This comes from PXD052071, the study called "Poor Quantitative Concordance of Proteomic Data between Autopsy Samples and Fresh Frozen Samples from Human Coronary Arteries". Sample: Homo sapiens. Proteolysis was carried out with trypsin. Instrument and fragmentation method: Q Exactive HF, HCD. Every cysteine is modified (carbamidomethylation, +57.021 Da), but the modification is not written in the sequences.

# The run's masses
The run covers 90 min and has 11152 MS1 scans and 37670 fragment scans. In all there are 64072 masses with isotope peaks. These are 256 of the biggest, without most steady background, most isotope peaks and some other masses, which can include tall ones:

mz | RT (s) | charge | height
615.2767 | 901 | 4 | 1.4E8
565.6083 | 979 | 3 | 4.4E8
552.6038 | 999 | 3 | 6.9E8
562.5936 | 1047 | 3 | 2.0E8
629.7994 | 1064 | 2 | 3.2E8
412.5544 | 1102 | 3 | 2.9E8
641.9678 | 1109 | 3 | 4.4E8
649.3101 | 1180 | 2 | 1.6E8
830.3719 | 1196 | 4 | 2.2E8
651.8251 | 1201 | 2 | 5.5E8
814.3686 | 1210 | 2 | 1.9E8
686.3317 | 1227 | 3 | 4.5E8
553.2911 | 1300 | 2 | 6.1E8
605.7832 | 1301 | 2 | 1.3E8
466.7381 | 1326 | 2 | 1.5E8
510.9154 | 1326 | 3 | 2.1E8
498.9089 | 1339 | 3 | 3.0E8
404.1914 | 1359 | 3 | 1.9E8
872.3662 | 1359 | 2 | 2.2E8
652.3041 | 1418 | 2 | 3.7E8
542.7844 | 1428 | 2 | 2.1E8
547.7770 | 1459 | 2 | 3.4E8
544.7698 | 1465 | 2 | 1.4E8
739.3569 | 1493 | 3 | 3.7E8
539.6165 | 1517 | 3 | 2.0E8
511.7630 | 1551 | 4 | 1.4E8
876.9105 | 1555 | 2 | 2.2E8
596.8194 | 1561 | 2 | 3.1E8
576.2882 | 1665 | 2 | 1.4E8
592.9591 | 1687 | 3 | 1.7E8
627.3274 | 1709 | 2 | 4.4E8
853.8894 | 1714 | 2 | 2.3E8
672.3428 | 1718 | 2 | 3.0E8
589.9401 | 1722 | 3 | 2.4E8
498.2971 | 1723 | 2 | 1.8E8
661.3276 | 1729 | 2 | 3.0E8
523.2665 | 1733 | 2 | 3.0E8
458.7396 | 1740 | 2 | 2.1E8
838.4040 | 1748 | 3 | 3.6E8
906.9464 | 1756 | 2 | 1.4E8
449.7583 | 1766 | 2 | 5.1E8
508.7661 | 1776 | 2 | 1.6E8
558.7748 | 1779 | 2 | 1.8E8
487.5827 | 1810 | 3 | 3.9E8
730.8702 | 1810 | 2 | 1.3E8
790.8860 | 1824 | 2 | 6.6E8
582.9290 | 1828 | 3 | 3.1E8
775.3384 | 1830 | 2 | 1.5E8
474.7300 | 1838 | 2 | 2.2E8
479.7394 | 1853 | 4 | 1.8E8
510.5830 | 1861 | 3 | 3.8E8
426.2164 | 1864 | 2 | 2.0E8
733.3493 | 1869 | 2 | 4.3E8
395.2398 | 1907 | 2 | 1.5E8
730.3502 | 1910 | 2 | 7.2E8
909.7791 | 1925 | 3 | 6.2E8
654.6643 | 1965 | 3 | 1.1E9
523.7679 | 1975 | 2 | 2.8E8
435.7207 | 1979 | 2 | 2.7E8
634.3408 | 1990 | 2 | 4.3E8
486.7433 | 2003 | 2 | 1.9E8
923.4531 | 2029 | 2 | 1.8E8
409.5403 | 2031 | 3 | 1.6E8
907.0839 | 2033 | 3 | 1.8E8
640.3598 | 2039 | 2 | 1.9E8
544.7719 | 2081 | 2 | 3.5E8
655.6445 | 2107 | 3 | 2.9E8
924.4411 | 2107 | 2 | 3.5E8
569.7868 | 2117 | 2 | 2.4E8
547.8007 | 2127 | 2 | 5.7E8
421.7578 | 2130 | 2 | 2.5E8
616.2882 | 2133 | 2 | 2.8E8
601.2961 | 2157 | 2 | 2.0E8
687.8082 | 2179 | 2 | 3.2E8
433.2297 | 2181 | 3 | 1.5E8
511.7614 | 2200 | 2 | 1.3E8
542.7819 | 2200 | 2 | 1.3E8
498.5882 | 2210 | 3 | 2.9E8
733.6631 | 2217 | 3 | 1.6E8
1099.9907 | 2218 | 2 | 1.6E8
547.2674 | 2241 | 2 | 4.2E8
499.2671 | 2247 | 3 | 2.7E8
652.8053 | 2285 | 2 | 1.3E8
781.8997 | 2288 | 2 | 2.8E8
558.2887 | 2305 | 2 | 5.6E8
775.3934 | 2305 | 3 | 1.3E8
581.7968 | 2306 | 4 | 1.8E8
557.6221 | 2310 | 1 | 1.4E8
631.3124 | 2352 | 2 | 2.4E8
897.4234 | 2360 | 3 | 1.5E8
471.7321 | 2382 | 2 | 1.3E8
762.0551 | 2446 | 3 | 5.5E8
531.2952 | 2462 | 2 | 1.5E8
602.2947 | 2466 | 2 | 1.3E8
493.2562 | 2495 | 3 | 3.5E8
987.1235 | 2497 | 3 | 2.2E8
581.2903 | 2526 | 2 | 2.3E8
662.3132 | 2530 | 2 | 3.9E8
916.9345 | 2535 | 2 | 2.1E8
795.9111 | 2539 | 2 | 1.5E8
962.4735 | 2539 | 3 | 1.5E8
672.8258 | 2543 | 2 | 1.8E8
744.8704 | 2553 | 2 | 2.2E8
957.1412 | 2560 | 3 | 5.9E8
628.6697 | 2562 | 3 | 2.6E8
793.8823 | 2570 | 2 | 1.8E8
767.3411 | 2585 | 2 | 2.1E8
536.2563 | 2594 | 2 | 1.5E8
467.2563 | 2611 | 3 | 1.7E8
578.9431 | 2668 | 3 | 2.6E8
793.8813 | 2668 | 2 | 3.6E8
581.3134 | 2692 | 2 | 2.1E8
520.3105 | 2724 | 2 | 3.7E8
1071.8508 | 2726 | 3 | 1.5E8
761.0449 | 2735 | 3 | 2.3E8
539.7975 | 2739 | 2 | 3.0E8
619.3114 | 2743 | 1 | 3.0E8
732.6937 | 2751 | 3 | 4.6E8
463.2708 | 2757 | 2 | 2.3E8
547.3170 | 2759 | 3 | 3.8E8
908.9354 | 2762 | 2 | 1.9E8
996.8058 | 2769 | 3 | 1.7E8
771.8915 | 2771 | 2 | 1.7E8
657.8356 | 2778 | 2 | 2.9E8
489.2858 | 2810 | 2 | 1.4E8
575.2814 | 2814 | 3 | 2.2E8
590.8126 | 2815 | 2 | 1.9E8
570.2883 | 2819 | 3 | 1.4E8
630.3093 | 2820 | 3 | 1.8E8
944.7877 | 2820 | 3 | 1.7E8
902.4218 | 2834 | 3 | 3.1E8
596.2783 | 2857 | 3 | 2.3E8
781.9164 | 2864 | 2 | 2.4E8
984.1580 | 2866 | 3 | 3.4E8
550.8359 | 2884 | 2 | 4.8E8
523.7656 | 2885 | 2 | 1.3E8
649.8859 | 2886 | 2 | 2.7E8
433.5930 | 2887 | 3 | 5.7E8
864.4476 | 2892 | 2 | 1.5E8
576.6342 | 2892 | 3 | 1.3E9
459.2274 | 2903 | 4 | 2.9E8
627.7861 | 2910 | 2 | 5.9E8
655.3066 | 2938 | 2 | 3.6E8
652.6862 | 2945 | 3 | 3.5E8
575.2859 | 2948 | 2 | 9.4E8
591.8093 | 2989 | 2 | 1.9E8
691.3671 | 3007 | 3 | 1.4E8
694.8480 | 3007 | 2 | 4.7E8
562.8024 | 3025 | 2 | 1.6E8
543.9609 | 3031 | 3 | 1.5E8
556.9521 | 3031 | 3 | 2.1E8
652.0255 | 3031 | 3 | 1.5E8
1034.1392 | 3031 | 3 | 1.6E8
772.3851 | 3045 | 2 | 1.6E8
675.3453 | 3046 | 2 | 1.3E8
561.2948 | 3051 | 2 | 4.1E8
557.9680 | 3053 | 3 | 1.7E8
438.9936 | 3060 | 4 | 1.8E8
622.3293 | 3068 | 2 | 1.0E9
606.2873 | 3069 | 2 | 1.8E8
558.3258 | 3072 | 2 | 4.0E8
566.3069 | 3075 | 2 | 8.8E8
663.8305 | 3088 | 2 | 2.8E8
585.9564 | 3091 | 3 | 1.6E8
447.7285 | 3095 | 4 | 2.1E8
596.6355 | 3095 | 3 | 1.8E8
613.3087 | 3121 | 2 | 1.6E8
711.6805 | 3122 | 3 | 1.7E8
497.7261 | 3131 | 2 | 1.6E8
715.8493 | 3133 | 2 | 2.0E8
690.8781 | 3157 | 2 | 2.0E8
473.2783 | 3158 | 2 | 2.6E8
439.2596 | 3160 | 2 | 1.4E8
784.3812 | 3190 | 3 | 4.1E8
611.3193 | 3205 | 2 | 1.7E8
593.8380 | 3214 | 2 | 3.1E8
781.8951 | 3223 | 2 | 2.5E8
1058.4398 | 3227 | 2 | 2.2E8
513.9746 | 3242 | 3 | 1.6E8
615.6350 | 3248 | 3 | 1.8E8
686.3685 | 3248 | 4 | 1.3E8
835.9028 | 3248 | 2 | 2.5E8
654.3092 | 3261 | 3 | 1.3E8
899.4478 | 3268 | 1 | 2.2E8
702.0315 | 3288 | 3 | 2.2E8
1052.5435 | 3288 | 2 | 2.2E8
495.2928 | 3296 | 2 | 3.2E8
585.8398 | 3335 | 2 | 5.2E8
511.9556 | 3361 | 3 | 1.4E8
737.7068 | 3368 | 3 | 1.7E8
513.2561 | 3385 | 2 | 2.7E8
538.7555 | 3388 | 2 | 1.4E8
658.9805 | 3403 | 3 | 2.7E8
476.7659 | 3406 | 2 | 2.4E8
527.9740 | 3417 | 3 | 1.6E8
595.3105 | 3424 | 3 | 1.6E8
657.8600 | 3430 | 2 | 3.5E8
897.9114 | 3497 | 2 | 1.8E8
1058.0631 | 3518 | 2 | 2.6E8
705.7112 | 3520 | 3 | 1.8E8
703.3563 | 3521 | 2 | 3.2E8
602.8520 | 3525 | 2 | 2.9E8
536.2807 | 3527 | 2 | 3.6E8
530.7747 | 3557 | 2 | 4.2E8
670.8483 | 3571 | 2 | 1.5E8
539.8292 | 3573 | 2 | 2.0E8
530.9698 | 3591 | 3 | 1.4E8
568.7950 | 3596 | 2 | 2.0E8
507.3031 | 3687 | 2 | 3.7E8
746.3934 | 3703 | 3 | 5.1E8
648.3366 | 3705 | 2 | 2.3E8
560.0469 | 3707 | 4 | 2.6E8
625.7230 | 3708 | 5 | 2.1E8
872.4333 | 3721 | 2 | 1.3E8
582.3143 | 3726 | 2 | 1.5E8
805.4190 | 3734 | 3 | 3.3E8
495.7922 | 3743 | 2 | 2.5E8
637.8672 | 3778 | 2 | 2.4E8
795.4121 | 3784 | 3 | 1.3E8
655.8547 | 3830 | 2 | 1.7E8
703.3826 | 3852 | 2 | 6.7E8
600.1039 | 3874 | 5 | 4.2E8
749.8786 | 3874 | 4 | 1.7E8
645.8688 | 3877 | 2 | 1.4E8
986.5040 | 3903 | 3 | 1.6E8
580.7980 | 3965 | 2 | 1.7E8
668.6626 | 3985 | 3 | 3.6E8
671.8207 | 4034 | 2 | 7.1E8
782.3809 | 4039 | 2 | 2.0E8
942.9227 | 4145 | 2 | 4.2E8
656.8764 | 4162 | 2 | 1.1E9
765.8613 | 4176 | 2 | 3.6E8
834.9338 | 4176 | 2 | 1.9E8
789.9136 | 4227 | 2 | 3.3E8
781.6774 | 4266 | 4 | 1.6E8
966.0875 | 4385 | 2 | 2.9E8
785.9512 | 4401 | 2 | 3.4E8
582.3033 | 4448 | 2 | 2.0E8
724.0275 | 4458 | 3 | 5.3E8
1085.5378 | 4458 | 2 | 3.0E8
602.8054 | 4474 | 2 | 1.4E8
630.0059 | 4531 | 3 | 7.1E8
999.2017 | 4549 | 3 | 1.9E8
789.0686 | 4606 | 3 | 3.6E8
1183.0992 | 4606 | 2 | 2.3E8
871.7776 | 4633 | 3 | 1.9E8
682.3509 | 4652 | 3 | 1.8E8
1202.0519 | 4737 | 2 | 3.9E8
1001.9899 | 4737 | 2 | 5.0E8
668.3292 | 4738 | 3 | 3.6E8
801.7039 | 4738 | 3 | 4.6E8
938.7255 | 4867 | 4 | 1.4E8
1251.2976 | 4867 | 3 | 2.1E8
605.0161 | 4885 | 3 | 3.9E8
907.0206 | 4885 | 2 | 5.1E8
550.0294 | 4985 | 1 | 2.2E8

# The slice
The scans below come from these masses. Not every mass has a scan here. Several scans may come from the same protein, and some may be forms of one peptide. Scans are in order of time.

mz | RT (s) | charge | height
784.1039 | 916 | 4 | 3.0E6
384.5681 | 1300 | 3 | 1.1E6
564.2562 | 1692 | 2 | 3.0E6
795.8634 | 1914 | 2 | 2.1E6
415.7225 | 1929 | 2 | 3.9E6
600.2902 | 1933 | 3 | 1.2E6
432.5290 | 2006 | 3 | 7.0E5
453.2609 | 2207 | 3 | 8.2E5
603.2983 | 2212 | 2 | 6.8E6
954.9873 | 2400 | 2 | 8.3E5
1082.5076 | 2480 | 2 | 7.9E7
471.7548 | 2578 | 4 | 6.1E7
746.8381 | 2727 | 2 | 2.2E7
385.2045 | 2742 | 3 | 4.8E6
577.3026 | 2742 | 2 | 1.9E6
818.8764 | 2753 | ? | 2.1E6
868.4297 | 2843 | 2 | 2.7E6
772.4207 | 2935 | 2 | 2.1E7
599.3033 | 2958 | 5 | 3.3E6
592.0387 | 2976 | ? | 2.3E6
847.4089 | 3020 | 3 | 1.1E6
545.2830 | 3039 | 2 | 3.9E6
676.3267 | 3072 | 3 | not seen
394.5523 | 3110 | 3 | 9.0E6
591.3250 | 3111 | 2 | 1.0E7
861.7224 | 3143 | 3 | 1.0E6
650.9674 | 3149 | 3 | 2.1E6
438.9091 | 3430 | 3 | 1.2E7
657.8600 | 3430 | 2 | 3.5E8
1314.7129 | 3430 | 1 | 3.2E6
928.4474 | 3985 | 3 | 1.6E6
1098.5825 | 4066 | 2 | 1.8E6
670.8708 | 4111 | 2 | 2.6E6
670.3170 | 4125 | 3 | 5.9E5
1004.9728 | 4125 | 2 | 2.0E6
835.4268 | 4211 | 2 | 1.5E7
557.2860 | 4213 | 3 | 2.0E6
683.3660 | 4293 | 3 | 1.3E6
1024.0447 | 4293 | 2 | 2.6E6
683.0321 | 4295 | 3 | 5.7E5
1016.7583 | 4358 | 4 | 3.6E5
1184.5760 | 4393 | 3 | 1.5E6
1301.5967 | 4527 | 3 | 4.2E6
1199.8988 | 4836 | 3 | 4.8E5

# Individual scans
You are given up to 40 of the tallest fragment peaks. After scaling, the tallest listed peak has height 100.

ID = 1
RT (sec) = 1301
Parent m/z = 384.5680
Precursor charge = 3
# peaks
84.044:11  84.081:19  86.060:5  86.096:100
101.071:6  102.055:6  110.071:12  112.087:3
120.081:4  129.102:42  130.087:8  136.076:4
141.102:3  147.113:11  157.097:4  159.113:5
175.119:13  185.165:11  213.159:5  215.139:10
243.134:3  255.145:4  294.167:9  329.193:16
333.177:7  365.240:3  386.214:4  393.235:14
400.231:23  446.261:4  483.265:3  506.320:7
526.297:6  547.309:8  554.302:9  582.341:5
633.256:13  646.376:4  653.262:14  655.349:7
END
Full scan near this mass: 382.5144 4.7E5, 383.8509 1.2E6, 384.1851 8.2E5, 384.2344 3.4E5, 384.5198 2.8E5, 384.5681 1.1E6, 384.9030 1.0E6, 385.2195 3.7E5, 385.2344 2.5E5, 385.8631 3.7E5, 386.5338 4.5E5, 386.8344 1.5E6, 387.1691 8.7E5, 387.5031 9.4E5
Identified fragments: y1 147.113, y3 333.177, y4 446.261, y5 547.309, y6 646.376, b2 294.167, b3 393.235, b4 506.320, y1-H2O 129.102, y1-NH3 130.087, a3 365.240, internal VL-CO 185.165, internal VL 213.159, internal TL 215.139, immonium E-H2O 84.044, immonium K-NH3 84.081, immonium L/I 86.096, immonium E 102.055, immonium H 110.071, immonium R-NH3 112.087
What it could be:
1) RHVLVTLGEK, probability 0.99
Protein: Myosin light polypeptide 6 (MYL6, P60660)

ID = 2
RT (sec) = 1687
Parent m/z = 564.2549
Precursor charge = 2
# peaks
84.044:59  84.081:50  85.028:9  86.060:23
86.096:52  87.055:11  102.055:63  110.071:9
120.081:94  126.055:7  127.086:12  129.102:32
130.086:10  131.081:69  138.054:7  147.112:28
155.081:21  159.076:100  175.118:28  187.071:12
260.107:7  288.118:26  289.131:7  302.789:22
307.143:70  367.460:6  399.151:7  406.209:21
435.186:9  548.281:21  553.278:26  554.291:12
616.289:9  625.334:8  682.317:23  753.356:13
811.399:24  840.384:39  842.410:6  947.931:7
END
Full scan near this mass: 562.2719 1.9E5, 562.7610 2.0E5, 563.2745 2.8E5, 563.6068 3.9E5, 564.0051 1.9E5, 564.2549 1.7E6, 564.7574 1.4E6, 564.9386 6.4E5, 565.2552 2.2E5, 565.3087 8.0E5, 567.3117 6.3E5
Identified fragments: y1 147.112, y2 307.143, y3 406.209, y4 553.278, y5 682.317, y6 753.356, y7 840.384, b2 159.076, b3 288.118, y1-H2O 129.102, y1-NH3 130.086, y2-H2O 289.131, a2 131.081, internal GE 187.071, internal VC 260.107, internal SAEF 435.186, immonium E-H2O 84.044, immonium K-NH3 84.081, immonium E 102.055, immonium F 120.081
What it could be:
1) TGESAEFVCK, probability 0.99
Protein: Complement factor H-related protein 1 (CFHR1, Q03591)

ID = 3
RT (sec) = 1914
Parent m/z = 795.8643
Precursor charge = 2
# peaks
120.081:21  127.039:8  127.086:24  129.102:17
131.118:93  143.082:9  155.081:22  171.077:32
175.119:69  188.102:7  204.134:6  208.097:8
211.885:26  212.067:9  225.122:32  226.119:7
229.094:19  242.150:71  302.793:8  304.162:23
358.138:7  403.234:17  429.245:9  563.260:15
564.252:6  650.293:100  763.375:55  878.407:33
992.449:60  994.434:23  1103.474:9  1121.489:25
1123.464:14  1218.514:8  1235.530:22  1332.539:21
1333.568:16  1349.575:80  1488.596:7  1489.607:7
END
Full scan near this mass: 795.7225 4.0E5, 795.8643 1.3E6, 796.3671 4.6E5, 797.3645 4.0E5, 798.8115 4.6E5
Identified fragments: y1 175.119, y2 304.162, y3 403.234, y4 563.260, y5 650.293, y6 763.375, y7 878.407, y8 992.449, y9 1121.489, y10 1235.530, y11 1349.575, b2 242.150, y9-H2O 1103.474, y10-NH3 1218.514, y11-NH3 1332.539, b2-NH3 225.122, internal NN 229.094, internal NNE 358.138
What it could be:
1) LQNNENN[Deamidated]ISCVER, probability 0.98
Protein: Complement factor H-related protein 1 (CFHR1, Q03591) (or a close relative)

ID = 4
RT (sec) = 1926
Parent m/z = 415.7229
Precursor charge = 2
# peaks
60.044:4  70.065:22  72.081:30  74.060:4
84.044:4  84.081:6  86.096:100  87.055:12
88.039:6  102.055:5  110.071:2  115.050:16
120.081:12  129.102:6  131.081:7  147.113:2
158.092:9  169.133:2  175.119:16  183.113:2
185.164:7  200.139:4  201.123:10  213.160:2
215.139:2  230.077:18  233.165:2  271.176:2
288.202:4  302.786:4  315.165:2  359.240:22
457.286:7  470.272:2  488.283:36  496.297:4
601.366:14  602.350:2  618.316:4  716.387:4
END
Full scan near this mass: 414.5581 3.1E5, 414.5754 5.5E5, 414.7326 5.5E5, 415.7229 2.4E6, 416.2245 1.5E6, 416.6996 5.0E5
Identified fragments: y1 175.119, y2 288.202, y4 488.283, y5 601.366, y6 716.387, b2 230.077, y1-NH3 158.092, y2-NH3 271.176, y4-H2O 470.272, a1 87.055, a3 315.165, immonium E-H2O 84.044, immonium L/I 86.096, immonium D 88.039, immonium E 102.055
What it could be:
1) NDLAELR, probability 0.95
Protein: Protein FAM200C (FAM200C, Q8IZ13)

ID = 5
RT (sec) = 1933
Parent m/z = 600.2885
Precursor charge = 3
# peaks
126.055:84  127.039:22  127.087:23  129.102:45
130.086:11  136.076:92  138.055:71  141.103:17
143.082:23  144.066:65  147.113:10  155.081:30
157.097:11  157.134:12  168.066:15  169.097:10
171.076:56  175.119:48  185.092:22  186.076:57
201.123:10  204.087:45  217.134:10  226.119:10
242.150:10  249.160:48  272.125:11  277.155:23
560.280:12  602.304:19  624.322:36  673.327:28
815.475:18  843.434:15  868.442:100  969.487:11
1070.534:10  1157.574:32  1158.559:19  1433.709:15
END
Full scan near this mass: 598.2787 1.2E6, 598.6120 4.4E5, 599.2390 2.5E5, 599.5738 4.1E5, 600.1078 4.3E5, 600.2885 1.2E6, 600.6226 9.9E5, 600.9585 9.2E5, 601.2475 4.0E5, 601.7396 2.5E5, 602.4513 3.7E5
Identified fragments: y1 175.119, y5 624.322, y7 868.442, y8 969.487, y9 1070.534, y10 1157.574, b2 277.155, a2 249.160, ox HexNAc fragment 138.055, ox HexNAc fragment 144.066, ox HexNAc-2H2O 168.066, ox HexNAc-H2O 186.076, ox HexNAc 204.087, Y0 1433.709, internal PS-CO 157.097, internal PS 185.092, internal LS 201.123, immonium Y 136.076
What it could be:
1) YLSTTPFPSQHR with O-linked sugar of composition HexNAc1Hex1 (+365.132 Da); the site is not settled, probability 0.90
Protein: Versican core protein (VCAN, P13611)

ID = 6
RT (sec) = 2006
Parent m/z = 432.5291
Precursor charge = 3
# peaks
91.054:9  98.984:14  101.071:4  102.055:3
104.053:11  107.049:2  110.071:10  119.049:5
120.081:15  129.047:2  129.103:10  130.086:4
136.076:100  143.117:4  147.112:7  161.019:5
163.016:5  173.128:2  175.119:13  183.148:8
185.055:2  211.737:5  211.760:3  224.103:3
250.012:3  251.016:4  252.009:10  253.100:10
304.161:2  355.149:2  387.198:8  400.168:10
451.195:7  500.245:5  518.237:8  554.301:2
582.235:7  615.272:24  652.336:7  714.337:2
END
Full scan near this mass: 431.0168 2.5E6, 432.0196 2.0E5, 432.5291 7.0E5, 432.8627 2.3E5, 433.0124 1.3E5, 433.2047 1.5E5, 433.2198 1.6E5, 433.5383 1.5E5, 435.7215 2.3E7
Identified fragments: y1 175.119, y2 304.161, y3 451.195, y4 582.235, b4 500.245, b5 615.272, b6 714.337, y3-CH4SO 387.198, y4-CH4SO 518.237, immonium E 102.055, immonium M 104.053
What it could be:
1) DRVEDVMM[Oxidation]ER, probability 0.95
Protein: Laminin subunit beta-1 (LAMB1, P07942)

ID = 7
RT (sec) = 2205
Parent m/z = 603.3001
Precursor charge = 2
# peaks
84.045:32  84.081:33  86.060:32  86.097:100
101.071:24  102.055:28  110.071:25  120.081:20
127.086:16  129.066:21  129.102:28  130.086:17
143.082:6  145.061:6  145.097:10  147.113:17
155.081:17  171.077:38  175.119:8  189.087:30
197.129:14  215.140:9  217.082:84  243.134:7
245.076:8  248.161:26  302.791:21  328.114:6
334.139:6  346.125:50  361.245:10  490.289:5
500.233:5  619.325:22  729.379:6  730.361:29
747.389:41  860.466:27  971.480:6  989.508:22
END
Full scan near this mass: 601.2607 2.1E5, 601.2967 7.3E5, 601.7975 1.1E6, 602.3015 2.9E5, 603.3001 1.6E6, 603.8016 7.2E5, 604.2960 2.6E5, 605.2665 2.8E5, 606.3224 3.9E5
Identified fragments: y1 147.113, y2 248.161, y3 361.245, y4 490.289, y5 619.325, y6 747.389, y7 860.466, y8 989.508, b2 217.082, b3 346.125, y1-H2O 129.102, y1-NH3 130.086, y6-H2O 729.379, y6-NH3 730.361, b3-H2O 328.114, a2 189.087, internal IT-H2O 197.129, internal IT 215.140, internal EI 243.134, internal DE 245.076, internal EIQE 500.233, immonium E-H2O 84.045, immonium K-NH3 84.081, immonium L/I 86.097, immonium Q 101.071, immonium E 102.055
What it could be:
1) TDEIQEEITK, probability 0.99
Protein: Versican core protein (VCAN, P13611)

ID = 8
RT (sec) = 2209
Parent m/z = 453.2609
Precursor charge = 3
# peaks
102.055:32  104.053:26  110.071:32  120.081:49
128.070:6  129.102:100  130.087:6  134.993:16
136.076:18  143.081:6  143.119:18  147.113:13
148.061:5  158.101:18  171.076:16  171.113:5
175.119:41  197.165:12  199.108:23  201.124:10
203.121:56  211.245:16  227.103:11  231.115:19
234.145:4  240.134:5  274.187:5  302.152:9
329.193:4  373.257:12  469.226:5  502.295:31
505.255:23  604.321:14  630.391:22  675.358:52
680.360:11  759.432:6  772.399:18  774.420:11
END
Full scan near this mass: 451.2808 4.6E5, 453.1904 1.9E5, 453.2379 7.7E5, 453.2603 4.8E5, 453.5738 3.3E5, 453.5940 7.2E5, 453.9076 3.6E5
Identified fragments: y1 175.119, y2 274.187, y3 373.257, y4 502.295, y5 630.391, y6 759.432, b4-NH3 469.226, immonium E 102.055
What it could be:
1) KIEDLEKEVVR, probability 0.99
Protein: PRKC apoptosis WT1 regulator protein (PAWR, Q96IZ0)

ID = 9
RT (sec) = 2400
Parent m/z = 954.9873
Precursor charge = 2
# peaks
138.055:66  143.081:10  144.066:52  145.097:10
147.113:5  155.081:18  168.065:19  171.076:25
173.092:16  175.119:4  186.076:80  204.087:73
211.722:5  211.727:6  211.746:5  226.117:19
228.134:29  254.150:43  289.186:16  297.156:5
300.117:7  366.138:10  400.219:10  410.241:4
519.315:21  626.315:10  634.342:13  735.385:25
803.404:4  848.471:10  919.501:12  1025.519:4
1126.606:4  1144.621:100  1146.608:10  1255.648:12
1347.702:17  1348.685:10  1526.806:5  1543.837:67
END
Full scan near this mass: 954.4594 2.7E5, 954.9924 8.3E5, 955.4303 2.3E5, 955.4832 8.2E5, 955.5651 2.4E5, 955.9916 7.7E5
Identified fragments: y1 147.113, y5 519.315, y6 634.342, y7 735.385, y8 848.471, y9 919.501, y11 1144.621, b2 173.092, b4 400.219, b10 1025.519, y11-H2O 1126.606, y12-NH3 1255.648, b2-H2O 155.081, b3-H2O 254.150, a2 145.097, ox HexNAc fragment 138.055, ox HexNAc fragment 144.066, ox HexNAc-2H2O 168.065, ox HexNAc-H2O 186.076, ox HexNAc 204.087, ox HexHexNAc 366.138, Y0 1543.837, internal QP 226.117, internal VQ 228.134, internal PQA 297.156, internal PQAI 410.241, internal PQAITD 626.315
What it could be:
1) ATVQPQAITDSLATK, carrying O-linked sugar of composition HexNAc1Hex1 (+365.132 Da) at an undetermined site, probability 0.90
Protein: Versican core protein (VCAN, P13611)

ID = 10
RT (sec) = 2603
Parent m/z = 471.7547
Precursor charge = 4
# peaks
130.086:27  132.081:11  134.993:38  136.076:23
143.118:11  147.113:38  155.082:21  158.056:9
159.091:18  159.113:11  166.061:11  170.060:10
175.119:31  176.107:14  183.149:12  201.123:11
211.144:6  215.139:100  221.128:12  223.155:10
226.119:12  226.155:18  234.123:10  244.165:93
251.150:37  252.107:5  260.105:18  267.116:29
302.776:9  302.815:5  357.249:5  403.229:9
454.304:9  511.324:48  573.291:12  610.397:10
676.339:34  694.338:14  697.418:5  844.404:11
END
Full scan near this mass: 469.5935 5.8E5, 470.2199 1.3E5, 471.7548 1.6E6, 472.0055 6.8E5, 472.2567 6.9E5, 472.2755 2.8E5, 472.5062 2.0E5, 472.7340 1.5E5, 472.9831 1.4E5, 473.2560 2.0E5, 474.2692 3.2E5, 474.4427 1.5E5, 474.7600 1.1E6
Identified fragments: y1 147.113, y2 244.165, y3 357.249, y4 454.304, y5 511.324, y6 610.397, y7 697.418, b2 251.150, b7 844.404, y1-NH3 130.086, y2-H2O 226.155, a2 223.155
What it could be:
1) LHINHNN[Deamidated]LTESVGPLPK, probability 0.35
2) LHINHN[Deamidated]NLTESVGPLPK, probability 0.30
3) LHIN[Deamidated]HNNLTESVGPLPK, probability 0.25
Protein: Lumican (LUM, P51884)

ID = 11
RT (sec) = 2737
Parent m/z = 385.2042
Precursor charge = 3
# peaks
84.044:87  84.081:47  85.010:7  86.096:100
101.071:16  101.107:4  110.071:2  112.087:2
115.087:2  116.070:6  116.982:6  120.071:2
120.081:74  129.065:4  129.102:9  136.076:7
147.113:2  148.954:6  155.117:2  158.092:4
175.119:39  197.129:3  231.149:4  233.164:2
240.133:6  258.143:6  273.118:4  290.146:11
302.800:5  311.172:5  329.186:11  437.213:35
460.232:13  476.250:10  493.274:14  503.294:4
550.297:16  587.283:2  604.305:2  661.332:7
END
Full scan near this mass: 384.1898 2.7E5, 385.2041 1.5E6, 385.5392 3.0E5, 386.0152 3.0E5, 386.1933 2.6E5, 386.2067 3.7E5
Identified fragments: y1 175.119, y2 290.146, y3 437.213, y4 550.297, b2 258.143, b4 476.250, b5 604.305, y1-NH3 158.092, y2-NH3 273.118, y5-NH3 661.332, b2-H2O 240.133, b3-H2O 311.172, b5-NH3 587.283, a1 101.107, immonium E-H2O 84.044, immonium K-NH3 84.081, immonium L/I 86.096, immonium Q 101.071, immonium R-NH3 112.087, immonium F 120.081
What it could be:
1) KEAFQLFDR, probability 0.99
Protein: Myosin light polypeptide 6 (MYL6, P60660)

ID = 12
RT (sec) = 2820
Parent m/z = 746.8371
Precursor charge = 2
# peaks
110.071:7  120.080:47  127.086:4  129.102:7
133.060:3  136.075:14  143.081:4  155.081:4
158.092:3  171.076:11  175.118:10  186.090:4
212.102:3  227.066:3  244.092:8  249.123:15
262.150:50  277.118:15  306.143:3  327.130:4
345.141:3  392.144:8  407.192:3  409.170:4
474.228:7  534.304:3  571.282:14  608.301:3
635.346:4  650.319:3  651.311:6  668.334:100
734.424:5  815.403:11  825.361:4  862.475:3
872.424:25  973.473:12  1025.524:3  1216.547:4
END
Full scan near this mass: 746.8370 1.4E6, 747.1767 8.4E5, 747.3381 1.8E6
Identified fragments: y1 175.118, y2 262.150, y4 474.228, y5 571.282, y6 668.334, y7 815.403, y8 872.424, y9 973.473, y11 1216.547, b2 277.118, b3 392.144, y1-NH3 158.092, y6-H2O 650.319, y6-NH3 651.311, a2 249.123, internal N[Deamidated]Q 244.092, internal TGF 306.143, internal N[Deamidated]QT-H2O 327.130, internal N[Deamidated]QT 345.141, internal PPPD 407.192, immonium F 120.080
What it could be:
1) FEN[Deamidated]QTGFPPPDSR, probability 0.99
Protein: Versican core protein (VCAN, P13611)

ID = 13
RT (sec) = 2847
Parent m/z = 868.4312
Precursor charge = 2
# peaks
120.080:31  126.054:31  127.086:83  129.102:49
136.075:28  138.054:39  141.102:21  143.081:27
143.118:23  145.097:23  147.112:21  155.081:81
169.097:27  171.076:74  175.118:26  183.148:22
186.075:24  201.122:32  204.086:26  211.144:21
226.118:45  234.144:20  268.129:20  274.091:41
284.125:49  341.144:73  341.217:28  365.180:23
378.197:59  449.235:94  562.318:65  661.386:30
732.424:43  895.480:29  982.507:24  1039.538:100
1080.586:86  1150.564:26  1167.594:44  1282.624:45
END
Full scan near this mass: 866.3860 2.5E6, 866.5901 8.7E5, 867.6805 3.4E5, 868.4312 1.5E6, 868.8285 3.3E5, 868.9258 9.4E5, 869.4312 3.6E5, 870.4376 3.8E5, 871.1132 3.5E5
Identified fragments: y1 147.112, y2 234.144, y4 378.197, y5 449.235, y6 562.318, y7 661.386, y8 732.424, y9 895.480, y11 1039.538, y12 1167.594, y13 1282.624, y1-H2O 129.102, y12-NH3 1150.564, b3-H2O 268.129, b4-H2O 365.180, a2 201.122, internal GP-CO 127.086, internal PA-CO 141.102, internal GP 155.081, internal PA 169.097, internal GPA 226.118, internal PAD 284.125, internal GPAD 341.144, internal VIAG 341.217, immonium Y 136.075
What it could be:
1) EVGPADQGSYAVIAGSSK, probability 0.99
Protein: Myosin-binding protein C, cardiac-type (MYBPC3, Q14896)

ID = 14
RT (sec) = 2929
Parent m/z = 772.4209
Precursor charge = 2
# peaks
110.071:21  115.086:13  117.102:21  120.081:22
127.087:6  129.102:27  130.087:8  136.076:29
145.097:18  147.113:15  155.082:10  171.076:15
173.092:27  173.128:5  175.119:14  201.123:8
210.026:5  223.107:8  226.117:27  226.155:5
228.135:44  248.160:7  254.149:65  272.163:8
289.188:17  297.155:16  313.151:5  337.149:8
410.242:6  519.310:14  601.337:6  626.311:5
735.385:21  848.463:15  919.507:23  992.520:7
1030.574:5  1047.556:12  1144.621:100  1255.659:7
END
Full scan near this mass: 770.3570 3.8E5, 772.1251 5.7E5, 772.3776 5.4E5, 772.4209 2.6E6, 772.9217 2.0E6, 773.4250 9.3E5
Identified fragments: y1 147.113, y2 248.160, y5 519.310, y7 735.385, y8 848.463, y9 919.507, y10 1047.556, y11 1144.621, b2 173.092, b3 272.163, y1-H2O 129.102, y1-NH3 130.087, y12-NH3 1255.659, b2-H2O 155.082, b3-H2O 254.149, a2 145.097, internal TV-CO 173.128, internal TV 201.123, internal QP 226.117, internal VQ 228.135, internal PQA 297.155, internal PQAITD 626.311
What it could be:
1) ATVQPQAITDSLATK, probability 0.99
Protein: Versican core protein (VCAN, P13611)

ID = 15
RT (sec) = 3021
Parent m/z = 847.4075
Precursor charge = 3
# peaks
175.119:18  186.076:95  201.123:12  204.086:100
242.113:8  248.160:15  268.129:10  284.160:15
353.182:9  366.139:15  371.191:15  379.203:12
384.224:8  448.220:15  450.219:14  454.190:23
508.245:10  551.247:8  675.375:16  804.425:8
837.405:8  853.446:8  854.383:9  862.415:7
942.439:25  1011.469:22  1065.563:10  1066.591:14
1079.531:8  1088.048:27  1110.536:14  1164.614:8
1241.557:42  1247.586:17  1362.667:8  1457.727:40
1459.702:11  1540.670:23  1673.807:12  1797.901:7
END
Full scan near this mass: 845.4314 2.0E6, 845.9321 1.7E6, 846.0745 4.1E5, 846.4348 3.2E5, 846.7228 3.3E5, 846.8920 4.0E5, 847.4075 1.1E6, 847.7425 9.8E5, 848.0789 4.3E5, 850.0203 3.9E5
Identified fragments: y2 248.160, y3 379.203, y4 508.245, y9 1011.469, y10 1110.536, y11 1247.586, y13 1457.727, y15 1673.807, y15^2+ 837.405, b2 201.123, b10 1065.563, b11 1164.614, b3-H2O 284.160, b4-H2O 371.191, ox HexNAc-H2O 186.076, ox HexNAc 204.086, ox HexHexNAc 366.139, Y0^2+ 1088.048
What it could be:
1) LSTSLSEPIHVTESSVEMTK plus O-linked sugar of composition HexNAc1Hex1 (+365.132 Da), site not determined, probability 0.90
Protein: Versican core protein (VCAN, P13611)

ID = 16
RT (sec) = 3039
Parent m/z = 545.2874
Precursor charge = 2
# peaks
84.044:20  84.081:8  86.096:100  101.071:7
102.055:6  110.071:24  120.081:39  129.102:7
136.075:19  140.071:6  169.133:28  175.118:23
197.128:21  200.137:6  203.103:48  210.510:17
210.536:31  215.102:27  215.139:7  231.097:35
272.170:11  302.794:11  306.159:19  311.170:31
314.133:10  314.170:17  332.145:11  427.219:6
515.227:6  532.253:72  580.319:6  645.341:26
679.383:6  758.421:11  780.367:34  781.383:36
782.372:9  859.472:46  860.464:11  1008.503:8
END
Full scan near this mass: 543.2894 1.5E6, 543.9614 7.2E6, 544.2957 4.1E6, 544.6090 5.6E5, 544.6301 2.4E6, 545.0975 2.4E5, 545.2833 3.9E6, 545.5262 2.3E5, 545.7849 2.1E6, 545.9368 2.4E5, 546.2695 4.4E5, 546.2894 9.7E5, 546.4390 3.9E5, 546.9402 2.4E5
Identified fragments: y1 175.118, y2 306.159, y4 532.253, y5 645.341, y6 758.421, y7 859.472, b2 231.097, b3 332.145, y4-NH3 515.227, y5-H2O^2+ 314.170, b3-H2O 314.133, b4-H2O 427.219, a2 203.103, internal TL-H2O 197.128, internal TL 215.139, immonium E-H2O 84.044, immonium L/I 86.096, immonium E 102.055
What it could be:
1) TETLIPEMR, probability 0.90
Protein: Versican core protein (VCAN, P13611)

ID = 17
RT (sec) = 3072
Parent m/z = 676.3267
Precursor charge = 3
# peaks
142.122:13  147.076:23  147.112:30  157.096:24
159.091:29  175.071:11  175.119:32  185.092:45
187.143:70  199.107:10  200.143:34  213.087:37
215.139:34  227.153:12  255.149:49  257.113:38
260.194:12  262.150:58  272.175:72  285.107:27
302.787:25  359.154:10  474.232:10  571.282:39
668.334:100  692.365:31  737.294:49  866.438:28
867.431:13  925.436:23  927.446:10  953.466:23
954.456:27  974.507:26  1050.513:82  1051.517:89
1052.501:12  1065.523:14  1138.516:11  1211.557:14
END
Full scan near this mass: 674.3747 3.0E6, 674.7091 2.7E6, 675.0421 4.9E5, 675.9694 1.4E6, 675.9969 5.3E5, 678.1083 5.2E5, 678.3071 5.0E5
Identified fragments: y1 175.119, y2 262.150, y4 474.232, y5 571.282, y6 668.334, b2 215.139, b7 925.436, b10 1211.557, y16-NH3^2+ 954.456, a2 187.143
What it could be:
1) TLYRFEN[Deamidated]QTGFPPPDSR via the M+1 peak, probability 0.90
Protein: Versican core protein (VCAN, P13611)

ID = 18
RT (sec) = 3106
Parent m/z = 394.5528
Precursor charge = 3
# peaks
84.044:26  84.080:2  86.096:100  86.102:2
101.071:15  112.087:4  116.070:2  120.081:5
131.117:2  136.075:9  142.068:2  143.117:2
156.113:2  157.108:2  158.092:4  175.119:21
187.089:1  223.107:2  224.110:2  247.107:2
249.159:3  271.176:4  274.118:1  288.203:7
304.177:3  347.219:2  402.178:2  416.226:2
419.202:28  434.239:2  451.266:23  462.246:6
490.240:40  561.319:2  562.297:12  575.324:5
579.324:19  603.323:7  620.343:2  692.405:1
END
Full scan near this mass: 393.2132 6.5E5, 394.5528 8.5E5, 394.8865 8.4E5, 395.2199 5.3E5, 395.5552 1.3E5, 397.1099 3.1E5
Identified fragments: y1 175.119, y2 288.203, y3 451.266, y4 579.324, y5 692.405, b2 304.177, b3 419.202, b4 490.240, b5 603.323, y1-H2O 157.108, y1-NH3 158.092, y2-NH3 271.176, y3-NH3 434.239, y4-NH3 562.297, b3-NH3 402.178, a4 462.246, immonium Q-NH3 84.044, immonium L/I 86.096, immonium Q 101.071, immonium R-NH3 112.087, immonium F 120.081, immonium Y 136.075
What it could be:
1) RFN[Deamidated]ALQYLR, probability 0.99
Protein: Lumican (LUM, P51884)

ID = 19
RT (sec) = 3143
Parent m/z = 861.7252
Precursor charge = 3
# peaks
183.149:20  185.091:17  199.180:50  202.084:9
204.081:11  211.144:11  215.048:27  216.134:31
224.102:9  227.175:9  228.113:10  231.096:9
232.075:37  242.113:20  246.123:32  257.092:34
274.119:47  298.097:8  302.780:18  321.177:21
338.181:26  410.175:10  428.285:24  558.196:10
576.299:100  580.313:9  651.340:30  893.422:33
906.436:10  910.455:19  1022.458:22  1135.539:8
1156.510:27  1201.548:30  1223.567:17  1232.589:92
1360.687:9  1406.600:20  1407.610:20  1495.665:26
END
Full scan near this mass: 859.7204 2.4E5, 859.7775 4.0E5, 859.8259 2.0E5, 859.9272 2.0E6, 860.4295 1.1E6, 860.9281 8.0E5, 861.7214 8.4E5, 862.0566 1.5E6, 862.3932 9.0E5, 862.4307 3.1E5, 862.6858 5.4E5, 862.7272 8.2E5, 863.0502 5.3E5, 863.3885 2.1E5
Identified fragments: y3 321.177, y6 576.299, y9 893.422, y10 1022.458, y11 1135.539, y12 1232.589, y13 1360.687, b2 274.119, y2-H2O 216.134, a2 246.123, internal PL-CO 183.149, internal PS 185.091, internal PL 211.144, internal TE 231.096
What it could be:
1) WSWDEDNTTSKPLESTEPSASSK via the M+1 peak, probability 0.90
Protein: Versican core protein (VCAN, P13611)

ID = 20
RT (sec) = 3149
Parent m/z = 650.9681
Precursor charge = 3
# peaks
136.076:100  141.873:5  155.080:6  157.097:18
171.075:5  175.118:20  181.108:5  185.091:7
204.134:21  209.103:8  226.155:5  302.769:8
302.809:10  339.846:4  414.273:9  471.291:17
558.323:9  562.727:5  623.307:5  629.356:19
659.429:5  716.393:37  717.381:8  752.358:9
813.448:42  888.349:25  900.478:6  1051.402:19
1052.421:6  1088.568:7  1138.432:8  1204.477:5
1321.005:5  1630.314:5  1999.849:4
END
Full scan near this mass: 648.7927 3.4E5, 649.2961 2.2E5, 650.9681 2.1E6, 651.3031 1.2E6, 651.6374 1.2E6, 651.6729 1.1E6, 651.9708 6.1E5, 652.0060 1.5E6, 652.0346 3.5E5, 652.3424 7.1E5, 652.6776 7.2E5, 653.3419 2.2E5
Identified fragments: y2 204.134, y4 414.273, y5 471.291, y6 558.323, y7 629.356, y8 716.393, y9 813.448, y10 900.478, b2 226.155, b7 888.349, b8 1051.402, b9 1138.432, internal GP 155.080, internal SP-CO 157.097, internal SP 185.091, immonium Y 136.076
What it could be:
1) KPWDMDDYSPSASGPLGK, probability 0.99
Protein: Versican core protein (VCAN, P13611)

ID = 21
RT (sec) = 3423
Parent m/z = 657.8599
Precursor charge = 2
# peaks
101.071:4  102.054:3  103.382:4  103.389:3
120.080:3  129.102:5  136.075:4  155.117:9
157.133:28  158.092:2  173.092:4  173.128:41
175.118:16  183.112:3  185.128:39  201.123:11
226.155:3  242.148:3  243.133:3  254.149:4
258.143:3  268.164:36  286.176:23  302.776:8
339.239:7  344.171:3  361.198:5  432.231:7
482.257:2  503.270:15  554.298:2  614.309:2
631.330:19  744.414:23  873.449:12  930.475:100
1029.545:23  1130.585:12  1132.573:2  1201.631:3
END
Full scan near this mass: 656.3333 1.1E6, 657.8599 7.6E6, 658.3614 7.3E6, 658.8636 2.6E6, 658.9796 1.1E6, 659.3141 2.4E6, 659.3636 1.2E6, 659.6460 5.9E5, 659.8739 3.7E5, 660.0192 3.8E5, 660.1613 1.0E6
Identified fragments: y1 175.118, y2 361.198, y3 432.231, y4 503.270, y5 631.330, y6 744.414, y7 873.449, y8 930.475, y9 1029.545, y10 1130.585, y11 1201.631, b2 185.128, b3 286.176, y1-NH3 158.092, y2-NH3 344.171, y5-NH3 614.309, b3-H2O 268.164, a2 157.133, internal AT 173.092, internal TV-CO 173.128, internal TV-H2O 183.112, internal TV 201.123, internal LQ 242.148, internal EL 243.133, internal TVG 258.143, immonium Q 101.071, immonium E 102.054
What it could be:
1) LATVGELQAAWR, probability 0.99
Protein: Versican core protein (VCAN, P13611)

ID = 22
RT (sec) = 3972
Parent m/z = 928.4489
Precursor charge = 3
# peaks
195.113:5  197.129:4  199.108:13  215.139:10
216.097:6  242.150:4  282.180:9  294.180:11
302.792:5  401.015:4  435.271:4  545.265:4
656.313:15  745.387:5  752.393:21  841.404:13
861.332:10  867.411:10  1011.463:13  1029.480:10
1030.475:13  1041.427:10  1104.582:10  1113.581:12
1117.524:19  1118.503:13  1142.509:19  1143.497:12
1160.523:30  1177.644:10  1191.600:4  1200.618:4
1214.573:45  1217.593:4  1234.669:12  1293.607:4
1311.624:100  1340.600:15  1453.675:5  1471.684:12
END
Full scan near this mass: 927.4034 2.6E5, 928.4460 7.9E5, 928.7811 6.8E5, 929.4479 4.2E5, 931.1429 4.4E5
Identified fragments: y3 435.271, y6 752.393, y7 867.411, y8 1030.475, y9 1117.524, y10 1214.573, y11 1311.624, y11^2+ 656.313, b7 841.404, b9 1029.480, b10 1160.523, b13 1471.684, y11-H2O 1293.607, b3-H2O 282.180, b9-H2O 1011.463, b10-H2O 1142.509, b12-H2O 1340.600, b13-H2O 1453.675, internal PP 195.113, internal TL-H2O 197.129, internal PT 199.108, internal TL 215.139
What it could be:
1) VSLPCHFSTMPTLPPSYN[Deamidated]TSEFLR via the M+1 peak, probability 0.90
Protein: Versican core protein (VCAN, P13611)

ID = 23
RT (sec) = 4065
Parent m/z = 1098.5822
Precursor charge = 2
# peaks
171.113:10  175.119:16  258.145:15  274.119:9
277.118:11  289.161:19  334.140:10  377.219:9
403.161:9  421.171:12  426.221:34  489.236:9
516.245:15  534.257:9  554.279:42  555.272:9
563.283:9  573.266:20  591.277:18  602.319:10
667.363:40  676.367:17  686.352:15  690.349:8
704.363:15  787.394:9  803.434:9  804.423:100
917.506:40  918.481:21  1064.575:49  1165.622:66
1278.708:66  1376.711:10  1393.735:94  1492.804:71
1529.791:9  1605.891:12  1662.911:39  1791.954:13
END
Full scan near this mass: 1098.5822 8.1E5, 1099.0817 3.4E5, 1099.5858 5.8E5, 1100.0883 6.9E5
Identified fragments: y1 175.119, y2 289.161, y3 426.221, y4 554.279, y5 667.363, y6 804.423, y7 917.506, y8 1064.575, y9 1165.622, y10 1278.708, y11 1393.735, y12 1492.804, y13 1605.891, y14 1662.911, y15 1791.954, b2 171.113, b3 258.145, b5 534.257, b6 591.277, b7 704.363, b8 803.434, b14 1529.791, y6-NH3 787.394, y11-NH3 1376.711, b5-H2O 516.245, b6-H2O 573.266, b7-H2O 686.352, a6 563.283, a7 676.367, internal FE 277.118, internal FEG 334.140, internal GSFE 421.171
What it could be:
1) LGSFEGLVN[Deamidated]LTFIHLQHNR, probability 0.99
Protein: Lumican (LUM, P51884)

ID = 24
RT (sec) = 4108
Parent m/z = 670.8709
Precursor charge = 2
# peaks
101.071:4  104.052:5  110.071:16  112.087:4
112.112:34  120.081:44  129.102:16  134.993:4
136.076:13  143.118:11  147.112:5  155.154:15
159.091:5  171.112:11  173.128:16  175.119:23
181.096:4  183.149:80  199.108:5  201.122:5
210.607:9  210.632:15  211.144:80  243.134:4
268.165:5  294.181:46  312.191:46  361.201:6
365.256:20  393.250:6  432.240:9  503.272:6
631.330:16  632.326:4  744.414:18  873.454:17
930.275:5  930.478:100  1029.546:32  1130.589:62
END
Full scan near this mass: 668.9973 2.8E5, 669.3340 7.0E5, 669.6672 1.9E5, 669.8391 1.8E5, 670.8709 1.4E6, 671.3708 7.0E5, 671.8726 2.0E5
Relative to scan 21, the neutral mass is about 26.02 Da heavier. Recurring here: scan 21's y2, y4, y5, y6, y7, y8, y9 and y10. Moved by the same mass: that scan's b2 to 211.144, b3 to 312.191.
Identified fragments: y1 175.119, y2 361.201, y4 503.272, y5 631.330, y6 744.414, y7 873.454, y8 930.478, y9 1029.546, y10 1130.589, b2 211.144, b3 312.191, b3-H2O 294.181, b4-H2O 393.250, a1 112.112, a2 183.149, internal TV-CO 173.128, internal TV 201.122, internal EL 243.134, immonium Q 101.071, immonium R-NH3 112.087, immonium W 159.091
What it could be:
1) [Delta:H(2)C(2)]-LATVGELQAAWR, probability 0.80
Protein: Versican core protein (VCAN, P13611), if the peptide is right

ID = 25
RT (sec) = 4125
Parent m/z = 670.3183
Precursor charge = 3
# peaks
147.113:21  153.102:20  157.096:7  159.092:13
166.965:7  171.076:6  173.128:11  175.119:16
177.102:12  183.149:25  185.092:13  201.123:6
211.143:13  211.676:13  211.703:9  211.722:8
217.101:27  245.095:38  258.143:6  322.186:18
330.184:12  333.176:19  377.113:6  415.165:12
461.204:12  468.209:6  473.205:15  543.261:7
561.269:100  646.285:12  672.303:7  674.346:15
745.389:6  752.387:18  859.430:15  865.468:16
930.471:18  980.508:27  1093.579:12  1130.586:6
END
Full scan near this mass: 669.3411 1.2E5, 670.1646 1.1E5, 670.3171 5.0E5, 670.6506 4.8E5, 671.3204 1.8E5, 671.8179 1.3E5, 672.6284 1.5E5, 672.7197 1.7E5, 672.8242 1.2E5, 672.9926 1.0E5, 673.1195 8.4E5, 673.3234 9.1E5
Identified fragments: y1 147.113, y3 333.176, y5 561.269, y6 674.346, y7 745.389, y8 859.430, b3 377.113, y2-H2O 258.143, y5-H2O 543.261, b6-H2O 672.303, internal PMGE 415.165, internal PSFE 461.204, internal PSFENA 646.285
What it could be:
1) TDCLSLPSFENAIPMGEK, probability 0.90
Protein: Complement factor H (CFH, P08603)

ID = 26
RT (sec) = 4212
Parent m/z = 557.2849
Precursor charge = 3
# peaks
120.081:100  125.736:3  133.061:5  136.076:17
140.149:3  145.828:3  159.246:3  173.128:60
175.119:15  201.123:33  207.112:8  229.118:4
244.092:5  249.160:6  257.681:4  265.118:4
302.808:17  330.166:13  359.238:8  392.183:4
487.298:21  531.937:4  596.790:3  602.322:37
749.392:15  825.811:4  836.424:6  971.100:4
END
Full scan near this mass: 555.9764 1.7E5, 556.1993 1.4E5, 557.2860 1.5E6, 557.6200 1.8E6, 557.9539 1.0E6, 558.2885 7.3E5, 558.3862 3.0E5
Identified fragments: y1 175.119, y3 359.238, y4 487.298, y5 602.322, y6 749.392, y7 836.424, b2 201.123, b3 330.166, a2 173.128, internal LD 229.118, internal N[Deamidated]Q 244.092, internal YLD 392.183, immonium F 120.081, immonium Y 136.076
What it could be:
1) SLEYLDLSFN[Deamidated]QIAR, probability 0.98
Protein: Lumican (LUM, P51884)

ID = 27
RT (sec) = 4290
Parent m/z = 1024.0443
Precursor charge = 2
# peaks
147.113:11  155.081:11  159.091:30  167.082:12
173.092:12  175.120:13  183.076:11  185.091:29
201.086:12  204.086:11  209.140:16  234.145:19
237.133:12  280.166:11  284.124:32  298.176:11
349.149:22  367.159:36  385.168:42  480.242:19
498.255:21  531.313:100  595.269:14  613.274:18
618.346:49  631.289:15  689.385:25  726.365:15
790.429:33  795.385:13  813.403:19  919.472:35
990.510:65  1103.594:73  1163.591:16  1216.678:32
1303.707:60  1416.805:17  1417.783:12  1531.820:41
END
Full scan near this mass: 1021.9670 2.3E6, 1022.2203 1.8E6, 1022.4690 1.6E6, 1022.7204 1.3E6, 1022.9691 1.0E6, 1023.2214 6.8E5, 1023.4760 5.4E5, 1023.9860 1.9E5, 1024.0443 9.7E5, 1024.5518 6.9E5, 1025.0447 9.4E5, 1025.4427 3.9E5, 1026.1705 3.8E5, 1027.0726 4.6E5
Identified fragments: y1 147.113, y2 234.145, y5 531.313, y6 618.346, y7 689.385, y8 790.429, y9 919.472, y10 990.510, y11 1103.594, y12 1216.678, y13 1303.707, y14 1416.805, y15 1531.820, b2 201.086, b6 631.289, b2-H2O 183.076, b3-H2O 284.124, b4-H2O 385.168, b5-H2O 498.255, b7-H2O 726.365, b8-H2O 813.403, a2 173.092, internal SP-H2O 167.082, internal SP 185.091, internal PSL-H2O 280.166, internal PSL 298.176
What it could be:
1) EATTIDLSILAETASPSLSK, probability 0.99
Protein: Versican core protein (VCAN, P13611)

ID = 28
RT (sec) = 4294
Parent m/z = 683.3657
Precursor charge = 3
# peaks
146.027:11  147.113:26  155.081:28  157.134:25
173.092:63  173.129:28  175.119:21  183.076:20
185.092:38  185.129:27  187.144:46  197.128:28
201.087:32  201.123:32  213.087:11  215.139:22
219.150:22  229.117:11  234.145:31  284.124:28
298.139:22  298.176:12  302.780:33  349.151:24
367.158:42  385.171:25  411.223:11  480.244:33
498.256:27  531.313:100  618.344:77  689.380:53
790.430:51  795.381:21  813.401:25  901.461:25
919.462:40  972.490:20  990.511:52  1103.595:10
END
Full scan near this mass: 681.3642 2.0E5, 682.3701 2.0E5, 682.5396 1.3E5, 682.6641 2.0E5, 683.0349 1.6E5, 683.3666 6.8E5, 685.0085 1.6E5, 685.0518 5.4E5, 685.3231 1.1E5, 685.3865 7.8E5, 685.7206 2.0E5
Identified fragments: y1 147.113, y2 234.145, y5 531.313, y6 618.344, y7 689.380, y8 790.430, y10 990.511, y11 1103.595, b2 201.087, y9-H2O 901.461, y10-H2O 972.490, b2-H2O 183.076, b3-H2O 284.124, b4-H2O 385.171, b5-H2O 498.256, b8-H2O 813.401, a2 173.092, internal LA-CO 157.134, internal LS-CO 173.129, internal SP 185.092, internal LA 185.129, internal TI-CO 187.144, internal TI-H2O 197.128, internal LS 201.123, internal TI 215.139, internal ID 229.117, internal PSL 298.176
What it could be:
1) EATTIDLSILAETASPSLSK via the M+1 peak, probability 0.99
Protein: Versican core protein (VCAN, P13611)

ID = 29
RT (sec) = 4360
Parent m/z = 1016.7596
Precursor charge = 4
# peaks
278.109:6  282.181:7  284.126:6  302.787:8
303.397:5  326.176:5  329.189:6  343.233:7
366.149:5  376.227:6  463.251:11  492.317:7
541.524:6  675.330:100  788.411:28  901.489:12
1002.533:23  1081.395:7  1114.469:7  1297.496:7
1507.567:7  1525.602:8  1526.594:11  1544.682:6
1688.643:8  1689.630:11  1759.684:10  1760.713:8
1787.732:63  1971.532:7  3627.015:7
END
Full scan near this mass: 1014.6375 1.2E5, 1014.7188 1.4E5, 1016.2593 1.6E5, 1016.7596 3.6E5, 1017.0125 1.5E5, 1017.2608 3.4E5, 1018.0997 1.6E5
Identified fragments: y4 463.251, y6 675.330, y7 788.411, y8 901.489, y9 1002.533, b5 492.317, internal PAL 282.181
What it could be:
1) LPPALLTTVGMN[Deamidated]GKDKDIPSFTEDGADEFTLIPDSTQK via the M+1 peak, probability 0.50
2) LPPALLTTVGMNGKDKDIPSFTEDGADEFTLIPDSTQK via the M+2 peak, probability 0.10
Protein: Versican core protein (VCAN, P13611), if the peptide is right

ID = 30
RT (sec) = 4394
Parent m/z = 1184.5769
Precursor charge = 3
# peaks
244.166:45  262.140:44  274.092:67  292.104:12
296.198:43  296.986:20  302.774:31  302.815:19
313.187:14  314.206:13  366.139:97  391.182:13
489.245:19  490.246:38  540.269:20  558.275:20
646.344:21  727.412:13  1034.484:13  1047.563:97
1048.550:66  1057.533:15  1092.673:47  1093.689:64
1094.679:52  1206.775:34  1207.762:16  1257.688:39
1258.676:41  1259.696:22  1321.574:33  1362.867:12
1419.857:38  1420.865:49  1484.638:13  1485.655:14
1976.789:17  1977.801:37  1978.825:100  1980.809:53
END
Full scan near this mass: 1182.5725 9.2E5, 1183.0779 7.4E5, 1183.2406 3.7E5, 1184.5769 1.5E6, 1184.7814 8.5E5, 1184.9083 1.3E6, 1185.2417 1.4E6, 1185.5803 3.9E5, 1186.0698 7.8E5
Identified fragments: y2 262.140, y3 391.182, y4 490.246, y6 646.344, y9 1034.484, y12 1321.574, y13 1484.638, b5 558.275, b9 1057.533, b5-H2O 540.269, a3 314.206
What it could be:
1) LDISEIKEEVLQSTTGVSHYATDSWDGVVEDK via the M+1 peak, probability 0.90
Protein: Versican core protein (VCAN, P13611)

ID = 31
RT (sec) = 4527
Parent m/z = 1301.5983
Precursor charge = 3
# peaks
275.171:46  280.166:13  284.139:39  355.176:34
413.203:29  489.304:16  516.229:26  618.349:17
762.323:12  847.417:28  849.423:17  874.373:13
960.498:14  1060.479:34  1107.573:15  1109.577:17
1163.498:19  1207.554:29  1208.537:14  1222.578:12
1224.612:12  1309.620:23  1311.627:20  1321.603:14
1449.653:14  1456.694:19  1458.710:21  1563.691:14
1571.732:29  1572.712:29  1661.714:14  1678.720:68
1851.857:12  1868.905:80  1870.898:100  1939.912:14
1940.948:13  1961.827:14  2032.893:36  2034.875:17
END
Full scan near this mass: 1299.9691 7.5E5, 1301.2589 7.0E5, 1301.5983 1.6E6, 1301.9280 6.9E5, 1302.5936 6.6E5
Identified fragments: y3 275.171, y5 489.304, y6 618.349, y8 847.417, y9 960.498, y10 1107.573, y11 1222.578, y12 1309.620, y13 1456.694, y14 1571.732, y17 1868.905, y18 1939.912, b4 516.229, b8 874.373, b10 1060.479, b11 1207.554, b12 1321.603, b13 1449.653, b14 1563.691, b15 1678.720, b17 1961.827, b18 2032.893, y17-NH3 1851.857, b15-NH3 1661.714, internal PW 284.139, internal PWA 355.176, internal PTVD 413.203
What it could be:
1) KEEEPSSSSVFNQNDPWAPTVDFSDFINN[Deamidated]ETIAGK via the M+2 peak, probability 0.60
2) KEEEPSSSSVFNQNDPWAPTVDFSDFIN[Deamidated]NETIAGK via the M+2 peak, probability 0.30
Protein: Amine oxidase [copper-containing] 3 (AOC3, Q16853)

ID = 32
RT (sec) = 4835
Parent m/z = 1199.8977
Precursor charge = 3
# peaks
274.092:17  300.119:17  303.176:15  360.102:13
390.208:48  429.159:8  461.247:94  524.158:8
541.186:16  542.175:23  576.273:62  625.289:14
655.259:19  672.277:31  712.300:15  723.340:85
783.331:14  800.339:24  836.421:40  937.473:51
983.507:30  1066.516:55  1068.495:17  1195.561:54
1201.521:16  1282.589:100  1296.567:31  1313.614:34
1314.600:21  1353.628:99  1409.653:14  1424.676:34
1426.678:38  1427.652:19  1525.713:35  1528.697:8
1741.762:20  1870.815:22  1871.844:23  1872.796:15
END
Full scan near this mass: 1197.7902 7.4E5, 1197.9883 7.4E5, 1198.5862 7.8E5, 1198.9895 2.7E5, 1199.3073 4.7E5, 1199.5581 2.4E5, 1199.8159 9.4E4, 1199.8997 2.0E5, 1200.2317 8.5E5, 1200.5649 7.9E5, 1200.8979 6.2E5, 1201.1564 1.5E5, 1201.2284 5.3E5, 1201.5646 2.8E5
Identified fragments: y2 303.176, y3 390.208, y4 461.247, y5 576.273, y6 723.340, y7 836.421, y8 937.473, y9 1066.516, y10 1195.561, y11 1282.589, y12 1353.628, y13 1424.676, y14 1525.713, y16 1741.762, y17 1870.815, b6 672.277, b7 800.339, b12 1313.614, b13 1426.678, b5-H2O 541.186, b5-NH3 542.175, b6-NH3 655.259, b12-NH3 1296.567, b13-NH3 1409.653, internal DED 360.102
What it could be:
1) QADEDIQGTQNLLTSIESETAASEETLFN[Deamidated]ASQR, probability 0.99
Protein: Laminin subunit beta-1 (LAMB1, P07942)

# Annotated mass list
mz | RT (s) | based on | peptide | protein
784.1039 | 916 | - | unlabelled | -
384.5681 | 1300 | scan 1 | RHVLVTLGEK | MYL6
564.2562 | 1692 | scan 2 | TGESAEFVCK | CFHR1
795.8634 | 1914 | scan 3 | LQNNENN[Deamidated]ISCVER | CFHR1 (or a close relative)
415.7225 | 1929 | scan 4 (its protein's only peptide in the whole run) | NDLAELR | FAM200C (rests on one peptide)
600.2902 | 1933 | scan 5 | YLSTTPFPSQHR plus O-linked sugar of composition HexNAc1Hex1 (+365.132 Da), site not determined | VCAN
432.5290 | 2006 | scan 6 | DRVEDVMM[Oxidation]ER | LAMB1
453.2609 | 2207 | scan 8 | KIEDLEKEVVR | PAWR
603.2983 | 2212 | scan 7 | TDEIQEEITK | VCAN
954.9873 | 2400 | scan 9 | ATVQPQAITDSLATK plus O-linked sugar of composition HexNAc1Hex1 (+365.132 Da), site not determined | VCAN
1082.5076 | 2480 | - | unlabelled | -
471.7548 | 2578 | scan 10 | LHINHNN[Deamidated]LTESVGPLPK (uncertain) | LUM
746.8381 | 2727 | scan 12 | FEN[Deamidated]QTGFPPPDSR | VCAN
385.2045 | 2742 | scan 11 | KEAFQLFDR | MYL6
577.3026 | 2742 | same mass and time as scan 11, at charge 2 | KEAFQLFDR | MYL6
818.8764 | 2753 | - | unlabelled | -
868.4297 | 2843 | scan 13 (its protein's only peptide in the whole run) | EVGPADQGSYAVIAGSSK | MYBPC3 (rests on one peptide)
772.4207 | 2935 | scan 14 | ATVQPQAITDSLATK | VCAN
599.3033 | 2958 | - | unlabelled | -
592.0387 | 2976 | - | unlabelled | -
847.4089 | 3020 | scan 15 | LSTSLSEPIHVTESSVEMTK with O-linked sugar of composition HexNAc1Hex1 (+365.132 Da) (unlocalised) | VCAN
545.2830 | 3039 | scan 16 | TETLIPEMR | VCAN
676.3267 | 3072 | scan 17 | TLYRFEN[Deamidated]QTGFPPPDSR via the M+1 peak | VCAN
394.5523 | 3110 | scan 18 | RFN[Deamidated]ALQYLR | LUM
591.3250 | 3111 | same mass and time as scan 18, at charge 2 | RFN[Deamidated]ALQYLR | LUM
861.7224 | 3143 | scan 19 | WSWDEDNTTSKPLESTEPSASSK via the M+1 peak | VCAN
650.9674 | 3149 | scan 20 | KPWDMDDYSPSASGPLGK | VCAN
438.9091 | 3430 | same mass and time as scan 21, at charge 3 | LATVGELQAAWR | VCAN
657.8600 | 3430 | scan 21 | LATVGELQAAWR | VCAN
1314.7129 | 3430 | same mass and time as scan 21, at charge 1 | LATVGELQAAWR | VCAN
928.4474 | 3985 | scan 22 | VSLPCHFSTMPTLPPSYN[Deamidated]TSEFLR via the M+1 peak | VCAN
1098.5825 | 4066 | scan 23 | LGSFEGLVN[Deamidated]LTFIHLQHNR | LUM
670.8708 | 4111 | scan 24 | [Delta:H(2)C(2)]-LATVGELQAAWR (uncertain) | VCAN, if the peptide is right
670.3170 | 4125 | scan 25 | TDCLSLPSFENAIPMGEK | CFH
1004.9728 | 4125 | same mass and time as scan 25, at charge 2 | TDCLSLPSFENAIPMGEK | CFH
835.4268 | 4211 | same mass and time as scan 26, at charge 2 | SLEYLDLSFN[Deamidated]QIAR | LUM
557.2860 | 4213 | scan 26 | SLEYLDLSFN[Deamidated]QIAR | LUM
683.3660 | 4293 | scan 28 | EATTIDLSILAETASPSLSK via the M+1 peak | VCAN
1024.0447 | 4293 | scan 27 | EATTIDLSILAETASPSLSK | VCAN
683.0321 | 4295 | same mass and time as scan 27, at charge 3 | EATTIDLSILAETASPSLSK | VCAN
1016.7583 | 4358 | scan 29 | LPPALLTTVGMN[Deamidated]GKDKDIPSFTEDGADEFTLIPDSTQK via the M+1 peak (uncertain) | VCAN, if the peptide is right
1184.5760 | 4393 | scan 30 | LDISEIKEEVLQSTTGVSHYATDSWDGVVEDK via the M+1 peak | VCAN
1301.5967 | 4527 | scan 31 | KEEEPSSSSVFNQNDPWAPTVDFSDFINN[Deamidated]ETIAGK via the M+2 peak (uncertain) | AOC3
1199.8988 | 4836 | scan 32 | QADEDIQGTQNLLTSIESETAASEETLFN[Deamidated]ASQR | LAMB1

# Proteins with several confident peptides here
- Scans 1 and 11: 2 peptides of Myosin light polypeptide 6 (MYL6, P60660). These scans cover residues 13-21 and 110-119 of its 151 residues.
- Scans 2 and 3: 2 peptides of Complement factor H-related protein 1 (CFHR1, Q03591). These scans cover residues 120-132 and 292-301 of its 330 residues. 1 of the peptides could also come from a close relative.
- Scans 5, 7, 9, 12, 14, 15, 16, 17, 19, 20, 21, 22, 27, 28 and 30: 13 peptides of Versican core protein (VCAN, P13611). These scans cover residues 40-63, 277-288, 324-340, 350-369, 408-422, 432-481, 639-650, 687-695, 700-709, 726-745 and 803-825 of its 3396 residues. Scans 24 and 29 may belong here too.
- Scans 6 and 32: 2 peptides of Laminin subunit beta-1 (LAMB1, P07942). These scans cover residues 1354-1363 and 1615-1647 of its 1786 residues.
- Scans 10, 18, 23 and 26: 4 peptides of Lumican (LUM, P51884). These scans cover residues 121-137, 152-170, 185-198 and 227-235 of its 338 residues.